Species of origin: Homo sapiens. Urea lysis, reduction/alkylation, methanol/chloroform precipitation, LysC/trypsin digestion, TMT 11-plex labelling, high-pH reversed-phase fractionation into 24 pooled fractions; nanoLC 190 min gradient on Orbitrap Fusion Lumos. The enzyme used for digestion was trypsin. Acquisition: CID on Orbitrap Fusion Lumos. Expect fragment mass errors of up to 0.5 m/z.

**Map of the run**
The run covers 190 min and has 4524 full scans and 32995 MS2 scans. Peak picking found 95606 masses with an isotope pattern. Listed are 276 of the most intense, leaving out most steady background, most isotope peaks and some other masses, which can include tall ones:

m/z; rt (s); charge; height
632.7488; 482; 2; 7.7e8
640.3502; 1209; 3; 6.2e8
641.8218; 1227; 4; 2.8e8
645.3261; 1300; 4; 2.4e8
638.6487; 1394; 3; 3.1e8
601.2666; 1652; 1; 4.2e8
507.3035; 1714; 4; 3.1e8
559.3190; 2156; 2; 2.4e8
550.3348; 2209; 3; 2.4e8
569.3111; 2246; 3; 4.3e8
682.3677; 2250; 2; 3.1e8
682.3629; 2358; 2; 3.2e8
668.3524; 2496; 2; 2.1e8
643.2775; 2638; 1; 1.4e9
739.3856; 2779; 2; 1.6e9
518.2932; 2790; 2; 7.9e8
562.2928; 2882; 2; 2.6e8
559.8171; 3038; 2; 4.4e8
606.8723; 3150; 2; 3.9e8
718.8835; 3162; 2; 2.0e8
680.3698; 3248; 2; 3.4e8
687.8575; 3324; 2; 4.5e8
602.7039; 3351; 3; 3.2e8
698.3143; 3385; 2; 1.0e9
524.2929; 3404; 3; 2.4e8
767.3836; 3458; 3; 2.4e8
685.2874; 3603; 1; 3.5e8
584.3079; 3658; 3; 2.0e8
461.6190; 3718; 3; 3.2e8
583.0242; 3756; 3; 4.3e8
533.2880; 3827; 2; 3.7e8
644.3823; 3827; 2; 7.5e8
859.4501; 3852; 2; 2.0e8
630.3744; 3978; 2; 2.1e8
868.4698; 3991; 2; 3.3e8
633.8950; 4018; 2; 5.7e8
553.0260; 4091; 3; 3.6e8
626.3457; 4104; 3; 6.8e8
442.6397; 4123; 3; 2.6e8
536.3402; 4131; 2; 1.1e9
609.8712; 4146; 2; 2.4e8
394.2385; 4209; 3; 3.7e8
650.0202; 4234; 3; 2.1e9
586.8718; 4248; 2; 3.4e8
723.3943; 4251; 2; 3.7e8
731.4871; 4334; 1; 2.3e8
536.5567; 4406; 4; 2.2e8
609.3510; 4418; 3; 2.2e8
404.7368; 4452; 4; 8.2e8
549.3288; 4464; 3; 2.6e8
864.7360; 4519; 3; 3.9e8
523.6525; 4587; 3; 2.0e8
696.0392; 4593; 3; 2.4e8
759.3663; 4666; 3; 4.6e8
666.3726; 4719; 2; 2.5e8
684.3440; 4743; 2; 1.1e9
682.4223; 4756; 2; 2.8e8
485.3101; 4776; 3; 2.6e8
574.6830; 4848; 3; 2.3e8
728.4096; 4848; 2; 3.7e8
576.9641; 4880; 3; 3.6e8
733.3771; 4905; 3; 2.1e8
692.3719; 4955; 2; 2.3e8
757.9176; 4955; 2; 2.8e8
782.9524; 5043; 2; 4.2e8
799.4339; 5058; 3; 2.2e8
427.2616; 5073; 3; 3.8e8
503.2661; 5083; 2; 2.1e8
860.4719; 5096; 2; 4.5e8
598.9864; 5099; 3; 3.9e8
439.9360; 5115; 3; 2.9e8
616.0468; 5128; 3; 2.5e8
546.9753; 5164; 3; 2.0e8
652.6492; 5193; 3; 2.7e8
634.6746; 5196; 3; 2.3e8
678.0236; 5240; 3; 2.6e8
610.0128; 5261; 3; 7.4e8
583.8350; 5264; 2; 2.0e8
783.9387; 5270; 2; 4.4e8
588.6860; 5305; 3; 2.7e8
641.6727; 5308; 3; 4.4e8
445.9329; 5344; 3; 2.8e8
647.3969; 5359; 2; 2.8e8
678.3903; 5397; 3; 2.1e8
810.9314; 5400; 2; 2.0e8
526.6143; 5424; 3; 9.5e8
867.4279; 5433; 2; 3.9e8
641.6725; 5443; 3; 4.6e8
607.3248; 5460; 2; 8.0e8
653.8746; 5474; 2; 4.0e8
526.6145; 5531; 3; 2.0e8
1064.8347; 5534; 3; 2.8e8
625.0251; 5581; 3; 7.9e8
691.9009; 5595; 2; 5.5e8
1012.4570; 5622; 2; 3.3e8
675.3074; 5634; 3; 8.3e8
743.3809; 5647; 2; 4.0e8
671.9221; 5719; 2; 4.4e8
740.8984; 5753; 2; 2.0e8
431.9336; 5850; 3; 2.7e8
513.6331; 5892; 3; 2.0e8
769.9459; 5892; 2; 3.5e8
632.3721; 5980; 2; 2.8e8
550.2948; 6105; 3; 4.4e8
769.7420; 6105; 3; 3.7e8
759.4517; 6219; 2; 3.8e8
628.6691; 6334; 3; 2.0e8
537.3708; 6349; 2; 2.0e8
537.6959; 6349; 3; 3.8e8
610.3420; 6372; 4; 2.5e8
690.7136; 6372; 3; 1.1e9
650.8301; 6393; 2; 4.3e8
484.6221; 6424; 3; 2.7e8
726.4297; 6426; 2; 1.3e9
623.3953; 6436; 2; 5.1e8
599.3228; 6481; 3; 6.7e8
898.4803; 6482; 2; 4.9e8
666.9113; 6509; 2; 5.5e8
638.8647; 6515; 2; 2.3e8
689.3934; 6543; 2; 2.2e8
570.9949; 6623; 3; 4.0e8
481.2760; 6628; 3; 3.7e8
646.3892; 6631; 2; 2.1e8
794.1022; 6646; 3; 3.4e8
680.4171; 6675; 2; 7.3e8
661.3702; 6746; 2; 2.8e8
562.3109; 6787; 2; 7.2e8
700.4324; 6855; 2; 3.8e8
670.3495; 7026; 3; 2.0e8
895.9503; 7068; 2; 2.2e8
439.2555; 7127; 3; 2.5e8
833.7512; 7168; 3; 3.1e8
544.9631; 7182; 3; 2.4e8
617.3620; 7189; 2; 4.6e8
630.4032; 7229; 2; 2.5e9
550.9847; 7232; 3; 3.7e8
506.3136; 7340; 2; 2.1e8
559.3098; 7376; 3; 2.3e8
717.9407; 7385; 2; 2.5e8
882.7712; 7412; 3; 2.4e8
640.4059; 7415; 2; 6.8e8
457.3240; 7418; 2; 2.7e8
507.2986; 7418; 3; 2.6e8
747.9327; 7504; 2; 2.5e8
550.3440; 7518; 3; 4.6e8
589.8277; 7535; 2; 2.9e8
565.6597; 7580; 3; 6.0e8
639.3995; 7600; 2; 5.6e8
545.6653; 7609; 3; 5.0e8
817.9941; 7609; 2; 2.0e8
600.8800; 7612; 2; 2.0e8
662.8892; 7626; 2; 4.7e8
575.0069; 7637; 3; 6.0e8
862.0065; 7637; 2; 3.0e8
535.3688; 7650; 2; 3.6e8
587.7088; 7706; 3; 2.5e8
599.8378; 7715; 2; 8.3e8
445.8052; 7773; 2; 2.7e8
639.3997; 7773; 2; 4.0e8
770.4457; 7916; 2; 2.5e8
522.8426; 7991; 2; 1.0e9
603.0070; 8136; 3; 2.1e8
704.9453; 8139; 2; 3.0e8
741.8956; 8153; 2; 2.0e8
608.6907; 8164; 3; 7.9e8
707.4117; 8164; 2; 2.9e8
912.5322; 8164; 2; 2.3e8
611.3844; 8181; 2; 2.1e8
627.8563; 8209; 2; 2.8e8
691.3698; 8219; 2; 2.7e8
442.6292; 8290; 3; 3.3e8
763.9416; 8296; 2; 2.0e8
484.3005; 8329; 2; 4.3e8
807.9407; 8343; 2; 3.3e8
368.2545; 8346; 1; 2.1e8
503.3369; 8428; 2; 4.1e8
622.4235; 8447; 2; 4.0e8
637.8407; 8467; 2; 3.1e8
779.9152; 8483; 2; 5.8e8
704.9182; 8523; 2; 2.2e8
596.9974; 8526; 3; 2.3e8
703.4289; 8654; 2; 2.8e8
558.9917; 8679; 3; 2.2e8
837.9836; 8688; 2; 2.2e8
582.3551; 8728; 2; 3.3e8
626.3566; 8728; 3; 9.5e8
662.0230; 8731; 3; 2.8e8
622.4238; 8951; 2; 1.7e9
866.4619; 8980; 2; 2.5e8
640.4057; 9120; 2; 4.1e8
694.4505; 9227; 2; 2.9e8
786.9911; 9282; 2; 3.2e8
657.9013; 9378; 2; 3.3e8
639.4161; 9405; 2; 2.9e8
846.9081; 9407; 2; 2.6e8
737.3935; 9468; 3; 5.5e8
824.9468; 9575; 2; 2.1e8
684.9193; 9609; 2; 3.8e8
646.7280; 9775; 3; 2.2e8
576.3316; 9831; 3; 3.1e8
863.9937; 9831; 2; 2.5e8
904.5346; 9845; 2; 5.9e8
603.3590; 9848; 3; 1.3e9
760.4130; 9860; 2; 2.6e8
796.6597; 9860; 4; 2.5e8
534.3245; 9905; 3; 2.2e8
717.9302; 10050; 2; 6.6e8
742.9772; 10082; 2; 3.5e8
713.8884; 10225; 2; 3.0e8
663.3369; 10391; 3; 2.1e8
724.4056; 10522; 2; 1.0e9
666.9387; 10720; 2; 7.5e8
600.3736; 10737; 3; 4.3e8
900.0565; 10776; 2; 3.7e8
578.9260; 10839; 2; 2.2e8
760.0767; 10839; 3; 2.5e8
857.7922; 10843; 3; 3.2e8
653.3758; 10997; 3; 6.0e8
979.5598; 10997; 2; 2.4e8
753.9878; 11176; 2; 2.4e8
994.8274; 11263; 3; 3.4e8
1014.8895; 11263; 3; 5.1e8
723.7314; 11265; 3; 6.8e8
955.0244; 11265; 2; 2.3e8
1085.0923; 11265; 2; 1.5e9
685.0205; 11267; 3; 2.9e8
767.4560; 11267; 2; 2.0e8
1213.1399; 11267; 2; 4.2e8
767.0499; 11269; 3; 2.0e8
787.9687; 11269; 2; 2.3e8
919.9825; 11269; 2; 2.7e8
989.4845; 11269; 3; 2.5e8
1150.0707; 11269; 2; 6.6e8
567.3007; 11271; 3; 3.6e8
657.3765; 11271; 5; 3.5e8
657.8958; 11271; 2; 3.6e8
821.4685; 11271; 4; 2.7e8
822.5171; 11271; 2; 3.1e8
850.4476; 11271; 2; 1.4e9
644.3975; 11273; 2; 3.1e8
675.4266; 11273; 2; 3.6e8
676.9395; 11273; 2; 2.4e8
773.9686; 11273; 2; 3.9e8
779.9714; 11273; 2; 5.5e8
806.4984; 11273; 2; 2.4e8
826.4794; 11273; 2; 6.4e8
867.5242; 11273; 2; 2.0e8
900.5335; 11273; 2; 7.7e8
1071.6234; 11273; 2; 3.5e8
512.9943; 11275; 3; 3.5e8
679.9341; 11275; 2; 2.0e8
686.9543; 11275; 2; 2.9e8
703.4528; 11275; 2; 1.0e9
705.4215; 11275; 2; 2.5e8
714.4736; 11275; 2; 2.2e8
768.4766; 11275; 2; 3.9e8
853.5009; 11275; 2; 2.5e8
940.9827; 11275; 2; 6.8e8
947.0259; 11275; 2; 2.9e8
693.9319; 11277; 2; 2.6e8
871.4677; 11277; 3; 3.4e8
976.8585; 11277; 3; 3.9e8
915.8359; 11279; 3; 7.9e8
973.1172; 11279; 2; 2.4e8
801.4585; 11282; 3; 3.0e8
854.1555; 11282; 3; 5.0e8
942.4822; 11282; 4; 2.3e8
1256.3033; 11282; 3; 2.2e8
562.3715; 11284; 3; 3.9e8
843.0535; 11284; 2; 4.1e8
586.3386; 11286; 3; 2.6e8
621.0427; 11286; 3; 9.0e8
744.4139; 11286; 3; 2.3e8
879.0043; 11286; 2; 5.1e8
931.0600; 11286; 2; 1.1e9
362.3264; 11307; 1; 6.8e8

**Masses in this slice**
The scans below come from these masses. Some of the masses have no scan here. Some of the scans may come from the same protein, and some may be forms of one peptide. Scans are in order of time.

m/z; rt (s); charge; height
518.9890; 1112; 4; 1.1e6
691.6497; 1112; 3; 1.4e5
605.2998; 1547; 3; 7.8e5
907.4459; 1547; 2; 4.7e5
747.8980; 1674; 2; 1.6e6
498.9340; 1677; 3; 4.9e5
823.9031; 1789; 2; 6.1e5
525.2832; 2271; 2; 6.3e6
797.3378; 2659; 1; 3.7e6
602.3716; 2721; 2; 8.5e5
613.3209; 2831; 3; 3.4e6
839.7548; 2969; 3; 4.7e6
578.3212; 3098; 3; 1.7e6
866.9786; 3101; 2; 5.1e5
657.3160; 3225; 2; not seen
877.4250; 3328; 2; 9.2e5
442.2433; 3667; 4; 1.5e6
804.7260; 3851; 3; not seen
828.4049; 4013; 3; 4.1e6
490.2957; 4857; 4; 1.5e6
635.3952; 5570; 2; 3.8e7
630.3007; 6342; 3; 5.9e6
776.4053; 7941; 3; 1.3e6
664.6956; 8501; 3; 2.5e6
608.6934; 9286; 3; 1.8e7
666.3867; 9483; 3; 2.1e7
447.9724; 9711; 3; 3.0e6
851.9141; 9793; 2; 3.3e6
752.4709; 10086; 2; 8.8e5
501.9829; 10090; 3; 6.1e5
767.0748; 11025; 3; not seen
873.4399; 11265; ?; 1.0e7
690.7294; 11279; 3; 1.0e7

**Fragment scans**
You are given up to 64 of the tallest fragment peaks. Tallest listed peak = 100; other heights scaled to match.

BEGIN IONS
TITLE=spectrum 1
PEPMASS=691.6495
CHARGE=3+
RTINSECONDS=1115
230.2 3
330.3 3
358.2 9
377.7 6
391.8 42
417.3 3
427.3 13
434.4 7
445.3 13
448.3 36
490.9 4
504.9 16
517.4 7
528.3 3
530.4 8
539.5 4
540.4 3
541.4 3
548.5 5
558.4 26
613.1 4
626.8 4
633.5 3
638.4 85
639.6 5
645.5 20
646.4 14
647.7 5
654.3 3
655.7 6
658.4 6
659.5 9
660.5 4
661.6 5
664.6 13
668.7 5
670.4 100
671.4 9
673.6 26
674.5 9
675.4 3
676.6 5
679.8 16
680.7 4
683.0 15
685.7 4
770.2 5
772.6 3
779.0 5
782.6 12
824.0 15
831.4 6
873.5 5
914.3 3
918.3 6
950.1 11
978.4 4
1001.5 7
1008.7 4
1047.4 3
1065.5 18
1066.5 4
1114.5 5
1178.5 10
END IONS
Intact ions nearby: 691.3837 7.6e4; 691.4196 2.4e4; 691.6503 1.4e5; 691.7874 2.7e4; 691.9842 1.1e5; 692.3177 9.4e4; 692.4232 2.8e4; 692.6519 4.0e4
Annotation:
mz,ion
391.8,b5++
427.3,y3
448.3,b6++
504.9,b7++
517.4,b3
548.5,b8++
645.5,b4
671.4,y5
779.0,y12++
782.6,b5
824.0,b12++
831.4,y6
950.1,b14++
978.4,y7
1008.7,b7
1065.5,y8
1066.5,y8 isotope
1178.5,y9
Call: (tmt)-SAEQHLISM(ox)C(cam)EDHDR (confidence 0.99)

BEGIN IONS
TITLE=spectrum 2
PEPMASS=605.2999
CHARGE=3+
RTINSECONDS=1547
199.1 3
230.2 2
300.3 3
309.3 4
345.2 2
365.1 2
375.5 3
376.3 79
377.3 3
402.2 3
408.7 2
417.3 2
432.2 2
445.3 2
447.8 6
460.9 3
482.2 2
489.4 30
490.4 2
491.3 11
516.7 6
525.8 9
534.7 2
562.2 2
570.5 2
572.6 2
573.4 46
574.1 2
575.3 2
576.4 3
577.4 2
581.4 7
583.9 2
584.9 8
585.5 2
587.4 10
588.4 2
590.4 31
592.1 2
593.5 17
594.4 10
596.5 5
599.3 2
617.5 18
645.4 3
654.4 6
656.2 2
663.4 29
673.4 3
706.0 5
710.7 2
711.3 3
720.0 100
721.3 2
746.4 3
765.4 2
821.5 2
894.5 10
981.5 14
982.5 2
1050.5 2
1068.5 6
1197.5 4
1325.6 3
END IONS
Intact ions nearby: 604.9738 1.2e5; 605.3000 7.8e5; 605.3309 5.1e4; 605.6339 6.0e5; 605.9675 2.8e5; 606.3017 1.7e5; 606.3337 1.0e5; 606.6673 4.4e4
Annotation:
mz,ion
309.3,y3++
376.3,y1
377.3,y1 isotope
445.3,b2
447.8,b5++
460.9,y6++
482.2,b6-H2O++
489.4,y2
490.4,y2 isotope
491.3,b6++
525.8,b7-H2O++ or y7++
587.4,b3-H2O
590.4,b8-H2O++
596.5,y8-H2O++
617.5,y3
654.4,b9-H2O++
663.4,b9++
720.0,b10++
746.4,y4
765.4,b4
894.5,b5
981.5,b6
982.5,b6 isotope
1068.5,b7
1197.5,b8
1325.6,b9
Call: (tmt)-TNC(cam)C(cam)ESSEQIK(tmt) (confidence 0.99)

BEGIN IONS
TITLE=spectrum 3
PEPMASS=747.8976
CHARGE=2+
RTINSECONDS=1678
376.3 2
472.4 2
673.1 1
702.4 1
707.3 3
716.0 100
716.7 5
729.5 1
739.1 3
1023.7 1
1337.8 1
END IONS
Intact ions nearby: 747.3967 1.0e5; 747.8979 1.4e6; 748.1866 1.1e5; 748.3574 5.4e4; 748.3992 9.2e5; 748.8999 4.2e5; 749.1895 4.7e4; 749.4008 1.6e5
Annotation:
mz,ion
376.3,y1
472.4,b2
729.5,b4
739.1,prec-H2O++
Call: (tmt)-LEQENM(ox)EK(tmt) (confidence 0.90)

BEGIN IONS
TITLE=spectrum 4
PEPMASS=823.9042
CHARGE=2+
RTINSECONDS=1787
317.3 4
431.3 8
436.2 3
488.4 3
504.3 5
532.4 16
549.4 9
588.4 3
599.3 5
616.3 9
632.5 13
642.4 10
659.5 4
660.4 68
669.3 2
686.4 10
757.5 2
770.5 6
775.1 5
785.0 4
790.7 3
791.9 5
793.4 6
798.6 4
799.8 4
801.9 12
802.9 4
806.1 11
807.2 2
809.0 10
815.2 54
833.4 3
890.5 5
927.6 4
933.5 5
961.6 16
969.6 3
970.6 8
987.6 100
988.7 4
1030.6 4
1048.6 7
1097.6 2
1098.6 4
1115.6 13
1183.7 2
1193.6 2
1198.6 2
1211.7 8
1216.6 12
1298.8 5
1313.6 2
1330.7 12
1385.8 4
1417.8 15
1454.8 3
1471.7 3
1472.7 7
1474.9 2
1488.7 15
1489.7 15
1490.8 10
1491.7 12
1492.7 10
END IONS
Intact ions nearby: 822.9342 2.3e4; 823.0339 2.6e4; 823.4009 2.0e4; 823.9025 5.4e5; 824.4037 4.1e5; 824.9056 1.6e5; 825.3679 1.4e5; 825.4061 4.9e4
Annotation:
mz,ion
317.3,b1
431.3,b2
436.2,y4
504.3,a3
532.4,b3
549.4,y10-H2O++
599.3,y5
632.5,a4
642.4,b4-H2O
660.4,b4
669.3,y6-NH3
686.4,y6
757.5,b5
815.2,prec-H2O++
833.4,y7
890.5,y8
961.6,b7
969.6,y9-H2O
970.6,y9-NH3
987.6,y9
988.7,y9 isotope
1030.6,b8-H2O
1048.6,b8
1097.6,y10-H2O
1098.6,y10-NH3
1115.6,y10
1183.7,a9
1193.6,b9-H2O
1198.6,y11-H2O
1211.7,b9
1216.6,y11
1298.8,b10
1313.6,y12-NH3
1330.7,y12
1385.8,b11
1454.8,b12-H2O
1472.7,b12
Call: (tmt)-SNTQPGFSYSSSR (confidence 0.99)

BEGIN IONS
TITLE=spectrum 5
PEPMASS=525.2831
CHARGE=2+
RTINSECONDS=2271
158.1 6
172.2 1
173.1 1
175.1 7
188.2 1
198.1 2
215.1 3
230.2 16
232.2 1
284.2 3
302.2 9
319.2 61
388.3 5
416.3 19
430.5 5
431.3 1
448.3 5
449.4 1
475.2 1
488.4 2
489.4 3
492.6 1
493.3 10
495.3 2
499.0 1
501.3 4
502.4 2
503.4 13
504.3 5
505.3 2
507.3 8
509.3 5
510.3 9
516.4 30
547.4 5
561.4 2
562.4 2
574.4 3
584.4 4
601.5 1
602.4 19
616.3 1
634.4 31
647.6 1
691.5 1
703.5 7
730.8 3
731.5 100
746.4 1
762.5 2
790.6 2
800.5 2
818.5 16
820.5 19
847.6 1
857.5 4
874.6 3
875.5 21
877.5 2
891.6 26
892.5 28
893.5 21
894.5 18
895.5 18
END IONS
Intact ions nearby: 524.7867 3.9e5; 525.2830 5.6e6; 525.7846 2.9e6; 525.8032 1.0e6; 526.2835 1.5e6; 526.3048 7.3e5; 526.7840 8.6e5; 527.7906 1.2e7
Annotation:
mz,ion
158.1,y1-NH3
175.1,y1
215.1,y2-NH3
232.2,y2
302.2,y3-NH3
319.2,y3
388.3,a1
416.3,b1
448.3,y4
449.4,y4 isotope
503.4,b2
504.3,b2 isotope
516.4,prec-H2O++
547.4,y5
574.4,a3
584.4,b3-H2O
602.4,b3
634.4,y6
703.5,a4
731.5,b4
800.5,b5-H2O
818.5,b5
857.5,b6-H2O
875.5,b6
Call: (tmt)-WSVESGR (confidence 0.99)

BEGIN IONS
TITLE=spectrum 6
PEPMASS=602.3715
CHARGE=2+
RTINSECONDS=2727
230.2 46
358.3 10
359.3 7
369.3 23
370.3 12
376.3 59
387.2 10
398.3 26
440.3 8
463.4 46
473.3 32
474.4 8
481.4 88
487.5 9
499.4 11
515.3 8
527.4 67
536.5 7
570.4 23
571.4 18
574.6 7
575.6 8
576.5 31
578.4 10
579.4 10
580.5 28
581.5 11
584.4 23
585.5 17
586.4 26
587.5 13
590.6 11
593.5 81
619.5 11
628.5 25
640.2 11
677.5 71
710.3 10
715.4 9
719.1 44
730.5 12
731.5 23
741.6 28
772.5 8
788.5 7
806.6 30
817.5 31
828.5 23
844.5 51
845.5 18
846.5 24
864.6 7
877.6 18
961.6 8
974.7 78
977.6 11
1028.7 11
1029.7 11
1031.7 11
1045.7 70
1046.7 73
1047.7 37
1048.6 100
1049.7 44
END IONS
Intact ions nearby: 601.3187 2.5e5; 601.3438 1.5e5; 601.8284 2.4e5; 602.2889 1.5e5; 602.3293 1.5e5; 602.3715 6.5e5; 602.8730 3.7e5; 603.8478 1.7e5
Annotation:
mz,ion
358.3,y1-H2O
376.3,y1
398.3,b2
463.4,y2
499.4,a3
527.4,b3
576.5,y3
593.5,prec-H2O++
628.5,b4
677.5,y4
741.6,b5
788.5,y5-H2O
806.6,y5
828.5,b6
877.6,y6
Call: (tmt)-PAETLSK(tmt) (confidence 0.99)

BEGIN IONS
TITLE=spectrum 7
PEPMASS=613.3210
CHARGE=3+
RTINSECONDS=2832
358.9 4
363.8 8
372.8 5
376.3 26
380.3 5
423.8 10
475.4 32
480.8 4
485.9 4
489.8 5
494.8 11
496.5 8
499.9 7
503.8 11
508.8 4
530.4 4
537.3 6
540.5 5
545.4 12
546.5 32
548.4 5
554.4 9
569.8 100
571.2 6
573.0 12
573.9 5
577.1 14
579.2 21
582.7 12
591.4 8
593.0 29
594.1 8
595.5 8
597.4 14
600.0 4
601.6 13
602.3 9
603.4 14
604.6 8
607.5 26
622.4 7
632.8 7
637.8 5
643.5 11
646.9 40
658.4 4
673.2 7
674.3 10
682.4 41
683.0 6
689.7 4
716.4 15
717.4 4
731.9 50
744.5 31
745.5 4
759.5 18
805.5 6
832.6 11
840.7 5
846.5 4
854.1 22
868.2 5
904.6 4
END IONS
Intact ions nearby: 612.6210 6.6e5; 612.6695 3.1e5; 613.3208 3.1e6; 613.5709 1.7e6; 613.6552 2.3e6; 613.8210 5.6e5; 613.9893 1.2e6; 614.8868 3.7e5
Annotation:
mz,ion
376.3,y1
423.8,b5++
475.4,b2 or y2
494.8,b6-H2O++
503.8,b6++
540.5,y8++
545.4,b7-H2O++
546.5,y3
554.4,b7++
582.7,b8++
607.5,prec-H2O+++
622.4,b3
646.9,b9++
682.4,b10++ or y10++
731.9,b11++
759.5,b4
832.6,y6
846.5,b5
Call: (tmt)-NMFHSC(cam)TGQAVK(tmt) (confidence 0.99)

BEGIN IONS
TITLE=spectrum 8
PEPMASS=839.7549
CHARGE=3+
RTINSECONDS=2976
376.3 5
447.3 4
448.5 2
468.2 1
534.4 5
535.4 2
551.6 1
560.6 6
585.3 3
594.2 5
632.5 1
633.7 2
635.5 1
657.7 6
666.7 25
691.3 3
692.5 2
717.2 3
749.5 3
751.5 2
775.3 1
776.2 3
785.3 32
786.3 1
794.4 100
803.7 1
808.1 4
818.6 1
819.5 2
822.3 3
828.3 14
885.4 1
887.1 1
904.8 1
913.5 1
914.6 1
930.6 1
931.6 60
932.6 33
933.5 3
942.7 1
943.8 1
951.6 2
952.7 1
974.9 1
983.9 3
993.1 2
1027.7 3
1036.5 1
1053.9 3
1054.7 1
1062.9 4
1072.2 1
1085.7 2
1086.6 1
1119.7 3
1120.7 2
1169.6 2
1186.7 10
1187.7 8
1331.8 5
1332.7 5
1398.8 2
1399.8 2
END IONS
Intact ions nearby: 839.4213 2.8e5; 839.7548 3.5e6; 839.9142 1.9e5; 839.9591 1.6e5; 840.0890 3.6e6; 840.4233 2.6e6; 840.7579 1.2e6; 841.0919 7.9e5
Annotation:
mz,ion
376.3,y1
447.3,y2
534.4,y3
535.4,y3 isotope
560.6,y10++
666.7,y12++
717.2,y13++
749.5,y6
794.4,y15++
931.6,b7
932.6,b7 isotope
951.6,y8
952.7,y8 isotope
1119.7,y10
1120.7,y10 isotope
1186.7,b10
1187.7,b10 isotope
1331.8,y12
1332.7,y12 isotope
Call: (tmt)-SLSDNGQPGTPDPADSGGTSAK(tmt) (confidence 0.99)

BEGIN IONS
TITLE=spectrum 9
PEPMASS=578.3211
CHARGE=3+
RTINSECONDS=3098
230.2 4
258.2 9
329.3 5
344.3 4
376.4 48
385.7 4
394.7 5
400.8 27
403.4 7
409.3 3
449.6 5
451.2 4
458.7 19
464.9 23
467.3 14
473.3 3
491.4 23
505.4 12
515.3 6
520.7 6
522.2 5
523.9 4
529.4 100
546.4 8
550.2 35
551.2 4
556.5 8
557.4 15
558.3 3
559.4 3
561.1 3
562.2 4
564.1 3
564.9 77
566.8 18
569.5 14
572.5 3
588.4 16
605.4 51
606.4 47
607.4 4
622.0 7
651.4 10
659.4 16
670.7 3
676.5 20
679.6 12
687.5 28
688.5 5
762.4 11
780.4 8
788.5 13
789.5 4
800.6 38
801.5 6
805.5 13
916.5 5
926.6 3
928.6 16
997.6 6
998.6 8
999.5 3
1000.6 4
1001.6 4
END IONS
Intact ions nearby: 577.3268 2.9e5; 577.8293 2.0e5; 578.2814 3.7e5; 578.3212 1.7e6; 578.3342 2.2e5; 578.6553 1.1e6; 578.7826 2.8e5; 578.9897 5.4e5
Annotation:
mz,ion
329.3,b1
376.4,y1
400.8,b5++
403.4,y5++
464.9,b6++
467.3,y6++
473.3,y2-H2O
491.4,y2
523.9,y7++
529.4,b7++
564.9,b8++
605.4,y3
622.0,b9++
659.4,y4-NH3
676.5,y4
679.6,b10++
687.5,b4
688.5,b4 isotope
788.5,y5-NH3
789.5,y5-NH3 isotope
800.6,b5
801.5,b5 isotope
805.5,y5
916.5,y6-NH3
928.6,b6
Call: (tmt)-VTEQIQEANDK(tmt) (confidence 0.99)

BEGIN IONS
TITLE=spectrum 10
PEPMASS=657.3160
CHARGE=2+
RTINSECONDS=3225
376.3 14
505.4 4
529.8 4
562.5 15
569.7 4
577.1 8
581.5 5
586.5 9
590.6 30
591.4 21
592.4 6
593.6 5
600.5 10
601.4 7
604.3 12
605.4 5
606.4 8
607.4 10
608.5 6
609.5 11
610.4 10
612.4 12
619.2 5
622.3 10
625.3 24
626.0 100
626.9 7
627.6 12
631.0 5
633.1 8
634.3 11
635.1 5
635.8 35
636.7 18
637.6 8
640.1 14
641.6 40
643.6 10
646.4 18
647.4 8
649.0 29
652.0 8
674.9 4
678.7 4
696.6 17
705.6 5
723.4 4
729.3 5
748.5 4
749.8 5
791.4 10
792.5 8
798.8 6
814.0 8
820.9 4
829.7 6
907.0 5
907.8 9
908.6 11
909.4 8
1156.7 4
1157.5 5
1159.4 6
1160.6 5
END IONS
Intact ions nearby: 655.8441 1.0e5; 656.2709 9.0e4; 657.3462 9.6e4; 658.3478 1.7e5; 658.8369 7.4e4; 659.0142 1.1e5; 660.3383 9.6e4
Annotation: no ion series assigned
Call: not identified

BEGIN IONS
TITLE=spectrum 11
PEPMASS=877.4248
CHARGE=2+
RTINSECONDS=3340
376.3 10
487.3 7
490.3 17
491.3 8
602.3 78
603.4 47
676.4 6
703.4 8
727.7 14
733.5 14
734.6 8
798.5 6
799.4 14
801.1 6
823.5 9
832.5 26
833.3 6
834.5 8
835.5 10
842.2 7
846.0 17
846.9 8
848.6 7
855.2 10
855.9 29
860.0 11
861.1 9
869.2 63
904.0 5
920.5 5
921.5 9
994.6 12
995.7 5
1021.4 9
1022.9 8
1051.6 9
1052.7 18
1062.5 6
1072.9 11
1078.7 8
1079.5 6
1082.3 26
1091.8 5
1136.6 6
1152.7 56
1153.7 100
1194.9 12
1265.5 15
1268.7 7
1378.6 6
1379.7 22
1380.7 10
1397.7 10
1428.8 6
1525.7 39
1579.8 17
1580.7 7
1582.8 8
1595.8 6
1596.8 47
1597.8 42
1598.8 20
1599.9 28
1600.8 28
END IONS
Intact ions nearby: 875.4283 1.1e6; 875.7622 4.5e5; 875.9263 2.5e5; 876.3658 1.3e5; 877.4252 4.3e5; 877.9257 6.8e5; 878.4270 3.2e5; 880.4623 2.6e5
Annotation:
mz,ion
376.3,y1
487.3,b2
490.3,y2
491.3,y2 isotope
602.3,b3
676.4,y3
703.4,b4
733.5,y4
734.6,y4 isotope
834.5,y5
920.5,b6
994.6,y6
995.7,y6 isotope
1021.4,b7
1051.6,y7
1078.7,b8
1079.5,b8 isotope
1152.7,y8
1378.6,b10
Call: (tmt)-PC(cam)DTGC(cam)TGWNK(tmt) (confidence 0.99)

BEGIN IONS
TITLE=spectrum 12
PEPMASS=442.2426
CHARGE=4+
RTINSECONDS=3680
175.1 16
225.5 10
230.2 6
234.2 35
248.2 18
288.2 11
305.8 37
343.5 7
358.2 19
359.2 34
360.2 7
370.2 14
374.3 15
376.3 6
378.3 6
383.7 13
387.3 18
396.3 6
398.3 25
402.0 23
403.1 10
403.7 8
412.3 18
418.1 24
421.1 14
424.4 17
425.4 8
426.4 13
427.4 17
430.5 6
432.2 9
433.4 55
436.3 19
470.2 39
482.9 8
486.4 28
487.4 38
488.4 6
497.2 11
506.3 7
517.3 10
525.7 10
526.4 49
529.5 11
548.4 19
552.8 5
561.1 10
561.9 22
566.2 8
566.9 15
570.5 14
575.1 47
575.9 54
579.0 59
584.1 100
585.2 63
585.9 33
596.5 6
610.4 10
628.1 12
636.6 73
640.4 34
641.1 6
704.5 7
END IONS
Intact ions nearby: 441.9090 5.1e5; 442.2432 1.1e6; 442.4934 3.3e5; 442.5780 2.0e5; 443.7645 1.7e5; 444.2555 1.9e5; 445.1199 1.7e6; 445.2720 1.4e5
Annotation:
mz,ion
175.1,y1
248.2,b2++
288.2,y2
305.8,b3++
358.2,b1
359.2,y3
360.2,y3 isotope
433.4,b5++
487.4,y4
488.4,y4 isotope
529.5,y8++
575.1,b7++
579.0,y9++
610.4,b3
636.6,y10++
640.4,b8++
704.5,b9++
Call: (tmt)-QHDVRPWMQALR (confidence 0.99)

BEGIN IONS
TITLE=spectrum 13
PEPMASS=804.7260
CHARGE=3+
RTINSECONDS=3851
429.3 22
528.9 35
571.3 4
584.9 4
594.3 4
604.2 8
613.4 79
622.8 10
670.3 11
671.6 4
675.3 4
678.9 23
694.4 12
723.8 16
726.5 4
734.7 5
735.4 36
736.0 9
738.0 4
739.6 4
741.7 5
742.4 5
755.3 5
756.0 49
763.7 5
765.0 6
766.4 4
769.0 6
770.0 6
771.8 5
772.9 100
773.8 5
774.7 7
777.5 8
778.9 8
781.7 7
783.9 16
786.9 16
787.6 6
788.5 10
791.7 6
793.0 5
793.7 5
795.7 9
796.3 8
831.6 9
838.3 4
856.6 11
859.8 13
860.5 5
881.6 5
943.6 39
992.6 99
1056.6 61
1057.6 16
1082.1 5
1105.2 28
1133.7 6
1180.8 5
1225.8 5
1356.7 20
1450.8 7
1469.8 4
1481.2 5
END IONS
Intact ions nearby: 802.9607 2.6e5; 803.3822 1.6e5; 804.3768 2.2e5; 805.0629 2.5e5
Annotation:
mz,ion
429.3,y4
528.9,y10++
594.3,y11++
613.4,b9++
622.8,y12++
678.9,b10++
694.4,y7
735.4,y14++
770.0,y15-H2O++
778.9,y15++
791.7,b12++
831.6,y8
856.6,b5
859.8,b13++
943.6,b6
992.6,b16++
1056.6,y10
1057.6,y10 isotope
1105.2,b18++
1133.7,b19++
1225.8,b9
1356.7,b10
1469.8,y14
Call: (tmt)-YYAQTSPQGMPQHPPAPQGQ (confidence 0.99)

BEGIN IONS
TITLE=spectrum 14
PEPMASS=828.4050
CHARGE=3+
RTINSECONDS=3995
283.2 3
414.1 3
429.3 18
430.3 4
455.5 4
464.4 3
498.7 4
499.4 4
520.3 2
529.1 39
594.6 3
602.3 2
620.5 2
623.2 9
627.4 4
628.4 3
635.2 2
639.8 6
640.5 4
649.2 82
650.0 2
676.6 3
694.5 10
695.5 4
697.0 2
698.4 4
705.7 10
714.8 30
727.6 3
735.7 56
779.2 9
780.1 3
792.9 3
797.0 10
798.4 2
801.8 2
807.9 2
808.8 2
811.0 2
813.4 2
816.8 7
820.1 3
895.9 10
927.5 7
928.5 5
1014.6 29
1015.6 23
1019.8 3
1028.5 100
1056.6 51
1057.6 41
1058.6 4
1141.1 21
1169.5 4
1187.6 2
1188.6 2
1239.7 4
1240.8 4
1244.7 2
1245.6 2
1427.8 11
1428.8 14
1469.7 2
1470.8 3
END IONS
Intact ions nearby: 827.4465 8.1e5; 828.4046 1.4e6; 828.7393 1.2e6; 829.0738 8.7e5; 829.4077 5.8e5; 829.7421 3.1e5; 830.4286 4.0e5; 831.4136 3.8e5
Relative to scan 13, this peptide measures about 71.04 Da heavier. Shared peaks include scan 13's y7, y10, y10++, y11++, y12++, y14, y14++ and y15++. Shifted by that mass, divided by the ion's charge: that scan's b5 to 927.5 (b6 here), b6 to 1014.6 (b7 here), b9++ to 649.2 (b10++ here), b10 to 1427.8 (b11 here), b10++ to 714.8 (b11++ here).
Annotation:
mz,ion
429.3,y4
430.3,y4 isotope
464.4,b2
529.1,y10++
594.6,y11++
623.2,y12++
627.4,b3
649.2,b10++
694.5,y7
695.5,y7 isotope
698.4,b4
705.7,b11-H2O++
714.8,b11++
735.7,y14++
779.2,y15++
813.4,y8-H2O
895.9,b14++
927.5,b6
928.5,b6 isotope
1014.6,b7
1015.6,b7 isotope
1056.6,y10
1057.6,y10 isotope
1187.6,y11
1239.7,b9
1244.7,y12
1427.8,b11
1469.7,y14
Call: (tmt)-AYYAQTSPQGMPQHPPAPQGQ (confidence 0.99)

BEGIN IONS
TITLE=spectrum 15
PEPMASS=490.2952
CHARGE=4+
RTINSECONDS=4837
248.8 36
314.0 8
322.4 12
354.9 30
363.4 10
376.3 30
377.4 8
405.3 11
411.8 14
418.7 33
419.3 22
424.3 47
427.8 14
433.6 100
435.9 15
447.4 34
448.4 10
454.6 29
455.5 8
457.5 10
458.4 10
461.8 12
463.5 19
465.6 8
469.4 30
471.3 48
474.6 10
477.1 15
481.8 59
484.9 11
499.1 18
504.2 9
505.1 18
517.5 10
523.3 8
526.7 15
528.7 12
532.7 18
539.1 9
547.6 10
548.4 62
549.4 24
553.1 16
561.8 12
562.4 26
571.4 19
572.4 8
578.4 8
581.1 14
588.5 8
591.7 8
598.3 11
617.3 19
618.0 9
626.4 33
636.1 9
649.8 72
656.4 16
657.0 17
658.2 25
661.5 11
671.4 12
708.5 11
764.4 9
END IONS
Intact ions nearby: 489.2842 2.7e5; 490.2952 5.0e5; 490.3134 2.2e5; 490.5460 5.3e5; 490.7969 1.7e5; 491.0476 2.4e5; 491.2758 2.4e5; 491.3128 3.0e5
Annotation:
mz,ion
354.9,b4++
376.3,y1
377.4,y1 isotope
418.7,b5++
433.6,b10+++
447.4,y2
448.4,y2 isotope
471.3,b11+++
477.1,y7++
526.7,y8++
548.4,y3
549.4,y3 isotope
561.8,y9++
571.4,b3
572.4,b3 isotope
581.1,b9++
649.8,b10++
661.5,y4
708.5,b4
Call: (tmt)-DLLHQAVGPHLTAK(tmt) (confidence 0.99)

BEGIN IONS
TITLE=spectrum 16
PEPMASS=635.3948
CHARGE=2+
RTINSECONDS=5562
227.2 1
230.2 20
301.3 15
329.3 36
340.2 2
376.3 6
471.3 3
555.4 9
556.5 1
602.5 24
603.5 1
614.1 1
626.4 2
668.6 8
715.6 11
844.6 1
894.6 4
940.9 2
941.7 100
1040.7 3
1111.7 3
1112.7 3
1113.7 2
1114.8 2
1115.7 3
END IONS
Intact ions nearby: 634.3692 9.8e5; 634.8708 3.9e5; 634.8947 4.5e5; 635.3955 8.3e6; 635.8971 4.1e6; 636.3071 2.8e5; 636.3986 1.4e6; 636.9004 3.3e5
Annotation:
mz,ion
301.3,a1
329.3,b1
376.3,y1
471.3,y6++
555.4,b3
556.5,b3 isotope
602.5,y3
603.5,y3 isotope
626.4,prec-H2O++
668.6,b4
715.6,y4
894.6,b6
941.7,y6
Call: (tmt)-VPELPEK(tmt) (confidence 0.99)

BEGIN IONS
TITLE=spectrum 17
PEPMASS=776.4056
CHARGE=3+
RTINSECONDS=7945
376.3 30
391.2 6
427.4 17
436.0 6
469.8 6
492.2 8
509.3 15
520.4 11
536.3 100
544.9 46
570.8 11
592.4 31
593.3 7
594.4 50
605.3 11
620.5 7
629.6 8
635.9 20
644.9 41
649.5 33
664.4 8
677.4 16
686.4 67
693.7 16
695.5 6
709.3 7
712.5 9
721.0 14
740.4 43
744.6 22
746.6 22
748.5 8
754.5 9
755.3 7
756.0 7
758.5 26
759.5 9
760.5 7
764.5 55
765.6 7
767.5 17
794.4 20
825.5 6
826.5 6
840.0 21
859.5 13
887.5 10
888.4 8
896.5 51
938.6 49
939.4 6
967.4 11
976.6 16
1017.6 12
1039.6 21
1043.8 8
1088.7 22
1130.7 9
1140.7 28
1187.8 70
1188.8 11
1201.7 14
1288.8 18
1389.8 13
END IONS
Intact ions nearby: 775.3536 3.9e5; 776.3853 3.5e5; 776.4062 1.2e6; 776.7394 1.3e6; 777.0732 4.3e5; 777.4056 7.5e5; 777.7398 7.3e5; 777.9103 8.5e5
Annotation:
mz,ion
376.3,y1
469.8,y5++
509.3,b8++
520.4,y6++
536.3,y2
544.9,b9++
594.4,b10++
620.5,y8++
635.9,b11-H2O++
644.9,b11++
649.5,y3
686.4,b12-H2O++
695.5,b12++
758.5,b6-NH3
759.5,b6-NH3 isotope
840.0,b14++
896.5,b15++
938.6,y5
939.4,y5 isotope
976.6,b16++
1017.6,b8
1039.6,y6
1088.7,b9
1140.7,y7
1187.8,b10
1188.8,b10 isotope
1288.8,b11
1389.8,b12
Call: (tmt)-INSGSSLEAVTTC(cam)ELC(cam)K(tmt) (confidence 0.99)

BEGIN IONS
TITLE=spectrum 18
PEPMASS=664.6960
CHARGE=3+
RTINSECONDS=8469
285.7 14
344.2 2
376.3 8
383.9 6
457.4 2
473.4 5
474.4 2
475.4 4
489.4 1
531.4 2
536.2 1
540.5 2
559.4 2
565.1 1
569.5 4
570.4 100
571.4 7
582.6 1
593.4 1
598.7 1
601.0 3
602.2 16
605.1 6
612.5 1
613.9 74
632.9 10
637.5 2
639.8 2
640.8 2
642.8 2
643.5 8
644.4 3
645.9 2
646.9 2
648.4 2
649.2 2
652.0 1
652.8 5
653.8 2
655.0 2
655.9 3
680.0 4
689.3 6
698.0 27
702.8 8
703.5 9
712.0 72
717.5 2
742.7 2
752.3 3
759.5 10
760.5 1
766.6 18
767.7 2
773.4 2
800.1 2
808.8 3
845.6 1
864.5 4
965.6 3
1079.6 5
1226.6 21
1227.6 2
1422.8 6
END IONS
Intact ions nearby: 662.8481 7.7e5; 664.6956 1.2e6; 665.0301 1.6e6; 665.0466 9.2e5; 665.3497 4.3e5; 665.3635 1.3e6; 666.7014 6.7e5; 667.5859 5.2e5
Annotation:
mz,ion
285.7,y3++
376.3,y1
383.9,y5++
457.4,y6++
473.4,y2
531.4,b7-H2O++
540.5,b7++
570.4,y3
605.1,b8-H2O++
613.9,b8++
702.8,y10++ or b10-H2O++
712.0,b10++
766.6,y5
767.7,y5 isotope
864.5,b5
965.6,b6
1079.6,b7
1226.6,b8
1227.6,b8 isotope
1422.8,b10
Call: (tmt)-LMNEFTNM(ox)PVPPK(tmt) (confidence 0.99)

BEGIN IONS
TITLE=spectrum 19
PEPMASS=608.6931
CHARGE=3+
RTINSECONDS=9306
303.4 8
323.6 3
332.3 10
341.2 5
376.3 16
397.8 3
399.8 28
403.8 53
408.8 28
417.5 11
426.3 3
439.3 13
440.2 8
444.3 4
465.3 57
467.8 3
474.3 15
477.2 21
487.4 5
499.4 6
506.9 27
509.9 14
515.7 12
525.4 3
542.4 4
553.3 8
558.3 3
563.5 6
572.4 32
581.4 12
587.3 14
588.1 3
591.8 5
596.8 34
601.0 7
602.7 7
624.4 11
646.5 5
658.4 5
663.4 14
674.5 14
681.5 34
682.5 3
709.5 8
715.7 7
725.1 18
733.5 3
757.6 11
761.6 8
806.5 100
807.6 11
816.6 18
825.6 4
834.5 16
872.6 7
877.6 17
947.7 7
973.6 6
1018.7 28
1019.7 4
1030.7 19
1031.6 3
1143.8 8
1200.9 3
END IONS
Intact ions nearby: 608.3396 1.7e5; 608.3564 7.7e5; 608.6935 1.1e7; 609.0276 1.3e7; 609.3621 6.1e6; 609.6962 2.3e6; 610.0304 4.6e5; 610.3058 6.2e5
Annotation:
mz,ion
403.8,y8++
439.3,y9++
474.3,b7++
499.4,b3
509.9,b8++
553.3,y5
558.3,b9++
587.3,b10++
646.5,b4
663.4,y13++
709.5,y7
733.5,b5
761.6,b13++
806.5,y8
807.6,y8 isotope
816.6,b6-H2O or b15-H2O++
825.6,b15++
834.5,b6
877.6,y9
947.7,b7
973.6,y10-NH3
1018.7,b8
1019.7,b8 isotope
Call: (tmt)-VAVFSTLAPGVLHGAR (confidence 0.99)

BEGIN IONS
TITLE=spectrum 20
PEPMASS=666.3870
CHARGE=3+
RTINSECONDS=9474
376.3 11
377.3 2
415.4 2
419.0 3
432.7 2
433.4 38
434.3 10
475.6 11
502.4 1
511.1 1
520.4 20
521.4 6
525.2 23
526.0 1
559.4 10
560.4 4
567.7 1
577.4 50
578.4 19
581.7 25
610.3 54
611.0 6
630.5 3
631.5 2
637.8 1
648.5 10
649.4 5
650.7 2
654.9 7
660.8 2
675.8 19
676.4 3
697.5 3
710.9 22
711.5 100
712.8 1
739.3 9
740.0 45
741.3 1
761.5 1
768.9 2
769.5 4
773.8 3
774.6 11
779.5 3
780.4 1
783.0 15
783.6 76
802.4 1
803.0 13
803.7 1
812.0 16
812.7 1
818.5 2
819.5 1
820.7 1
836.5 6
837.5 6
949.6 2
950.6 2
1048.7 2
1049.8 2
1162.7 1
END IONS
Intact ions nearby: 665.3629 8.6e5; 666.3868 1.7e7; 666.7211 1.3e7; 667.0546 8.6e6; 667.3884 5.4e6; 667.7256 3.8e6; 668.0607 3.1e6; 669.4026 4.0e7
Annotation:
mz,ion
376.3,y1
377.3,y1 isotope
433.4,y2
434.3,y2 isotope
475.6,y8++ or b6++
520.4,y3
521.4,y3 isotope
525.2,y9++ or b7++
559.4,y4-H2O
577.4,y4
578.4,y4 isotope
581.7,y10++ or b8++
610.3,b9++
630.5,y5-H2O
648.5,y5
649.4,y5 isotope
675.8,b10++
710.9,b11++
739.3,b12++
779.5,y6
780.4,y6 isotope
783.0,b13++
Call: (tmt)-HPVC(cam)LLVLGMAGSGK(tmt) (confidence 0.99)

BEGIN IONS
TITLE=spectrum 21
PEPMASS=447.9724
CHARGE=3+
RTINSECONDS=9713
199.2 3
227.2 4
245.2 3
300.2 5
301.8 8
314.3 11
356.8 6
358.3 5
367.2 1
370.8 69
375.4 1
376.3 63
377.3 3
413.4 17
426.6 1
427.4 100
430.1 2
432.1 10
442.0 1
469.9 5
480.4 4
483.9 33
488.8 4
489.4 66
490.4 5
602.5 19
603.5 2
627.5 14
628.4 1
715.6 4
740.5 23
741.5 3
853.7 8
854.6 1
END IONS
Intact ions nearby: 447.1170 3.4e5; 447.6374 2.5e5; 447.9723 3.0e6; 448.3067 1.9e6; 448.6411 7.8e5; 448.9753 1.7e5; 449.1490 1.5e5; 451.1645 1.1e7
Annotation:
mz,ion
245.2,y2++
301.8,y3++
314.3,b3++
367.2,b1
370.8,b4++
376.3,y1
377.3,y1 isotope
427.4,b5++
432.1,y5++
480.4,b2
483.9,b6++
489.4,y2
490.4,y2 isotope
602.5,y3
603.5,y3 isotope
627.5,b3
628.4,b3 isotope
715.6,y4
740.5,b4
741.5,b4 isotope
853.7,b5
854.6,b5 isotope
Call: (tmt)-HLFLLLK(tmt) (confidence 0.99)

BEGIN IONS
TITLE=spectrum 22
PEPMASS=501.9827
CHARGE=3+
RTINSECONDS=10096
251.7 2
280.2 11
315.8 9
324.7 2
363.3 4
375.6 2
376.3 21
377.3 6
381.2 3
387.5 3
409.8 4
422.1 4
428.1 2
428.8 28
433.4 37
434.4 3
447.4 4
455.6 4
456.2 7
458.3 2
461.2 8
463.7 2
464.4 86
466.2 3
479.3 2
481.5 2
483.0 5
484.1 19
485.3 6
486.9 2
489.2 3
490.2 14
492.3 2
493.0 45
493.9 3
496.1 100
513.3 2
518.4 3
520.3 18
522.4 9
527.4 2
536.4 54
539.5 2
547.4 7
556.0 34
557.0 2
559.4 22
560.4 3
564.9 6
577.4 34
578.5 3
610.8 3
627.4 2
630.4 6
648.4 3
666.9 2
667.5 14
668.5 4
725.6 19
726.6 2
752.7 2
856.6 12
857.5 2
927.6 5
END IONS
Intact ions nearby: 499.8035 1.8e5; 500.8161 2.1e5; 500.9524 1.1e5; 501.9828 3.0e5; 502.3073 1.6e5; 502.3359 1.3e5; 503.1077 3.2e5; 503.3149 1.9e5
Relative to scan 20, the neutral mass is about 493.21 Da lighter. Recurring here: scan 20's y1, y2, y3, y4 and y5. Moved by the same mass, divided by the ion's charge: that scan's b9++ to 363.3 (b5++ here), b10++ to 428.8 (b6++ here), b11++ to 464.4 (b7++ here), b12++ to 493.0 (b8++ here), b13++ to 536.4 (b9++ here).
Annotation:
mz,ion
315.8,y5-H2O++
324.7,y5++
363.3,b5++
376.3,y1
377.3,y1 isotope
428.8,b6++
433.4,y2
434.4,y2 isotope
464.4,b7++
484.1,b8-H2O++
493.0,b8++
496.1,prec-H2O+++
520.3,y3
536.4,b9++
556.0,b10-H2O++
559.4,y4-H2O
577.4,y4
578.5,y4 isotope
648.4,y5
725.6,b5
726.6,b5 isotope
856.6,b6
857.5,b6 isotope
927.6,b7
Call: (tmt)-LLVLGMAGSGK(tmt) (confidence 0.99)

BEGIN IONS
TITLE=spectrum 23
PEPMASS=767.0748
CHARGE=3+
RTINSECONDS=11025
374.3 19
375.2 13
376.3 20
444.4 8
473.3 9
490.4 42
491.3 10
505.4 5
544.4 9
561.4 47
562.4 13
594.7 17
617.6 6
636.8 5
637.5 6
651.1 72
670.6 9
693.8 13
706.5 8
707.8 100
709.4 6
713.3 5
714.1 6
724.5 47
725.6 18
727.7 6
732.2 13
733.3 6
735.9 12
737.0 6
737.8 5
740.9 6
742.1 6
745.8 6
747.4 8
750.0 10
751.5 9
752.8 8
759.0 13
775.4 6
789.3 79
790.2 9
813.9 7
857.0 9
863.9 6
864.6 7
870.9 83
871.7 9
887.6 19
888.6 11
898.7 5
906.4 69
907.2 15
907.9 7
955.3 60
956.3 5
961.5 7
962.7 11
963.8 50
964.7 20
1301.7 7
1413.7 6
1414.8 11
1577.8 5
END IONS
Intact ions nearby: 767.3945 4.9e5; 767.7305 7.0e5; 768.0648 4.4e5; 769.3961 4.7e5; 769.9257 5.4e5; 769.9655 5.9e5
Annotation: no ion series assigned
Call: unknown

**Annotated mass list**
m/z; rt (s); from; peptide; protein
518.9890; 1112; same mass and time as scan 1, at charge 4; (tmt)-SAEQHLISM(ox)C(cam)EDHDR; GNE
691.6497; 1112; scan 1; (tmt)-SAEQHLISM(ox)C(cam)EDHDR; GNE
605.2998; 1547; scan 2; (tmt)-TNC(cam)C(cam)ESSEQIK(tmt); UTP20
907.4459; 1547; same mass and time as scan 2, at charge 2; (tmt)-TNC(cam)C(cam)ESSEQIK(tmt); UTP20
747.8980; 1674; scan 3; (tmt)-LEQENM(ox)EK(tmt); ZC3H13
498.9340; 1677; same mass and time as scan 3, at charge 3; (tmt)-LEQENM(ox)EK(tmt); ZC3H13
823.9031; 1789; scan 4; (tmt)-SNTQPGFSYSSSR; MARCHF7
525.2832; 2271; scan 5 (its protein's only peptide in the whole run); (tmt)-WSVESGR; RRP9 (rests on one peptide)
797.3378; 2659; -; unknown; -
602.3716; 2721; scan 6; (tmt)-PAETLSK(tmt); UTP20
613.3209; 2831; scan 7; (tmt)-NMFHSC(cam)TGQAVK(tmt); UTP20
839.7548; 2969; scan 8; (tmt)-SLSDNGQPGTPDPADSGGTSAK(tmt); UTP20
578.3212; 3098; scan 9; (tmt)-VTEQIQEANDK(tmt); CPAP
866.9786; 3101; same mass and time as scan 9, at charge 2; (tmt)-VTEQIQEANDK(tmt); CPAP
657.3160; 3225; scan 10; unknown; -
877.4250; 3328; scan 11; (tmt)-PC(cam)DTGC(cam)TGWNK(tmt); CPAP
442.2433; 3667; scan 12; (tmt)-QHDVRPWMQALR; SMG1
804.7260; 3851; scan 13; (tmt)-YYAQTSPQGMPQHPPAPQGQ; FUBP1
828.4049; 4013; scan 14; (tmt)-AYYAQTSPQGMPQHPPAPQGQ; FUBP1
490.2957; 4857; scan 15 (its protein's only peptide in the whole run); (tmt)-DLLHQAVGPHLTAK(tmt); TNFAIP8L1 (rests on one peptide)
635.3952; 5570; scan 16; (tmt)-VPELPEK(tmt); ZC3H13 (or a close relative)
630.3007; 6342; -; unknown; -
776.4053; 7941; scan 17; (tmt)-INSGSSLEAVTTC(cam)ELC(cam)K(tmt); MARCHF7
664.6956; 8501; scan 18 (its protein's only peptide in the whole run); (tmt)-LMNEFTNM(ox)PVPPK(tmt); USP10 (rests on one peptide)
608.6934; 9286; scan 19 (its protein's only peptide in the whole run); (tmt)-VAVFSTLAPGVLHGAR; WDR73 (rests on one peptide)
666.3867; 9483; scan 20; (tmt)-HPVC(cam)LLVLGMAGSGK(tmt); GPN1
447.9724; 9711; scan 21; (tmt)-HLFLLLK(tmt); UTP20
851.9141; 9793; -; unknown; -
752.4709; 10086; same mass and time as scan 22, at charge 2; (tmt)-LLVLGMAGSGK(tmt); GPN1
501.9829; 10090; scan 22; (tmt)-LLVLGMAGSGK(tmt); GPN1
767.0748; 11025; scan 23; unknown; -
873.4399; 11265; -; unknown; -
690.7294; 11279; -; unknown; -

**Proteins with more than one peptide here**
- Scans 2, 6, 7, 8 and 21: 5 peptides of Small subunit processome component 20 homolog (UTP20, O75691). These scans cover residues 237-248, 310-320, 1732-1753, 2158-2164 and 2457-2463 of its 2785 residues.
- Scans 3 and 16: 2 peptides of Zinc finger CCCH domain-containing protein 13 (ZC3H13, Q5T200). These scans cover residues 180-187 and 567-573 of its 1668 residues. 1 of the peptides could also come from a close relative.
- Scans 4 and 17: 2 peptides of E3 ubiquitin-protein ligase MARCHF7 (MARCHF7, Q9H992). These scans cover residues 236-248 and 592-608 of its 704 residues.
- Scans 9 and 11: 2 peptides of Centrosomal P4.1-associated protein (CPAP, Q9HC77). These scans cover residues 298-308 and 509-519 of its 1338 residues.
- Scans 13 and 14: 2 peptides of Far upstream element-binding protein 1 (FUBP1, Q96AE4). These scans cover residues 624-644 of its 644 residues.
- Scans 20 and 22: 2 peptides of GPN-loop GTPase 1 (GPN1, Q9HCN4). These scans cover residues 18-32 of its 374 residues.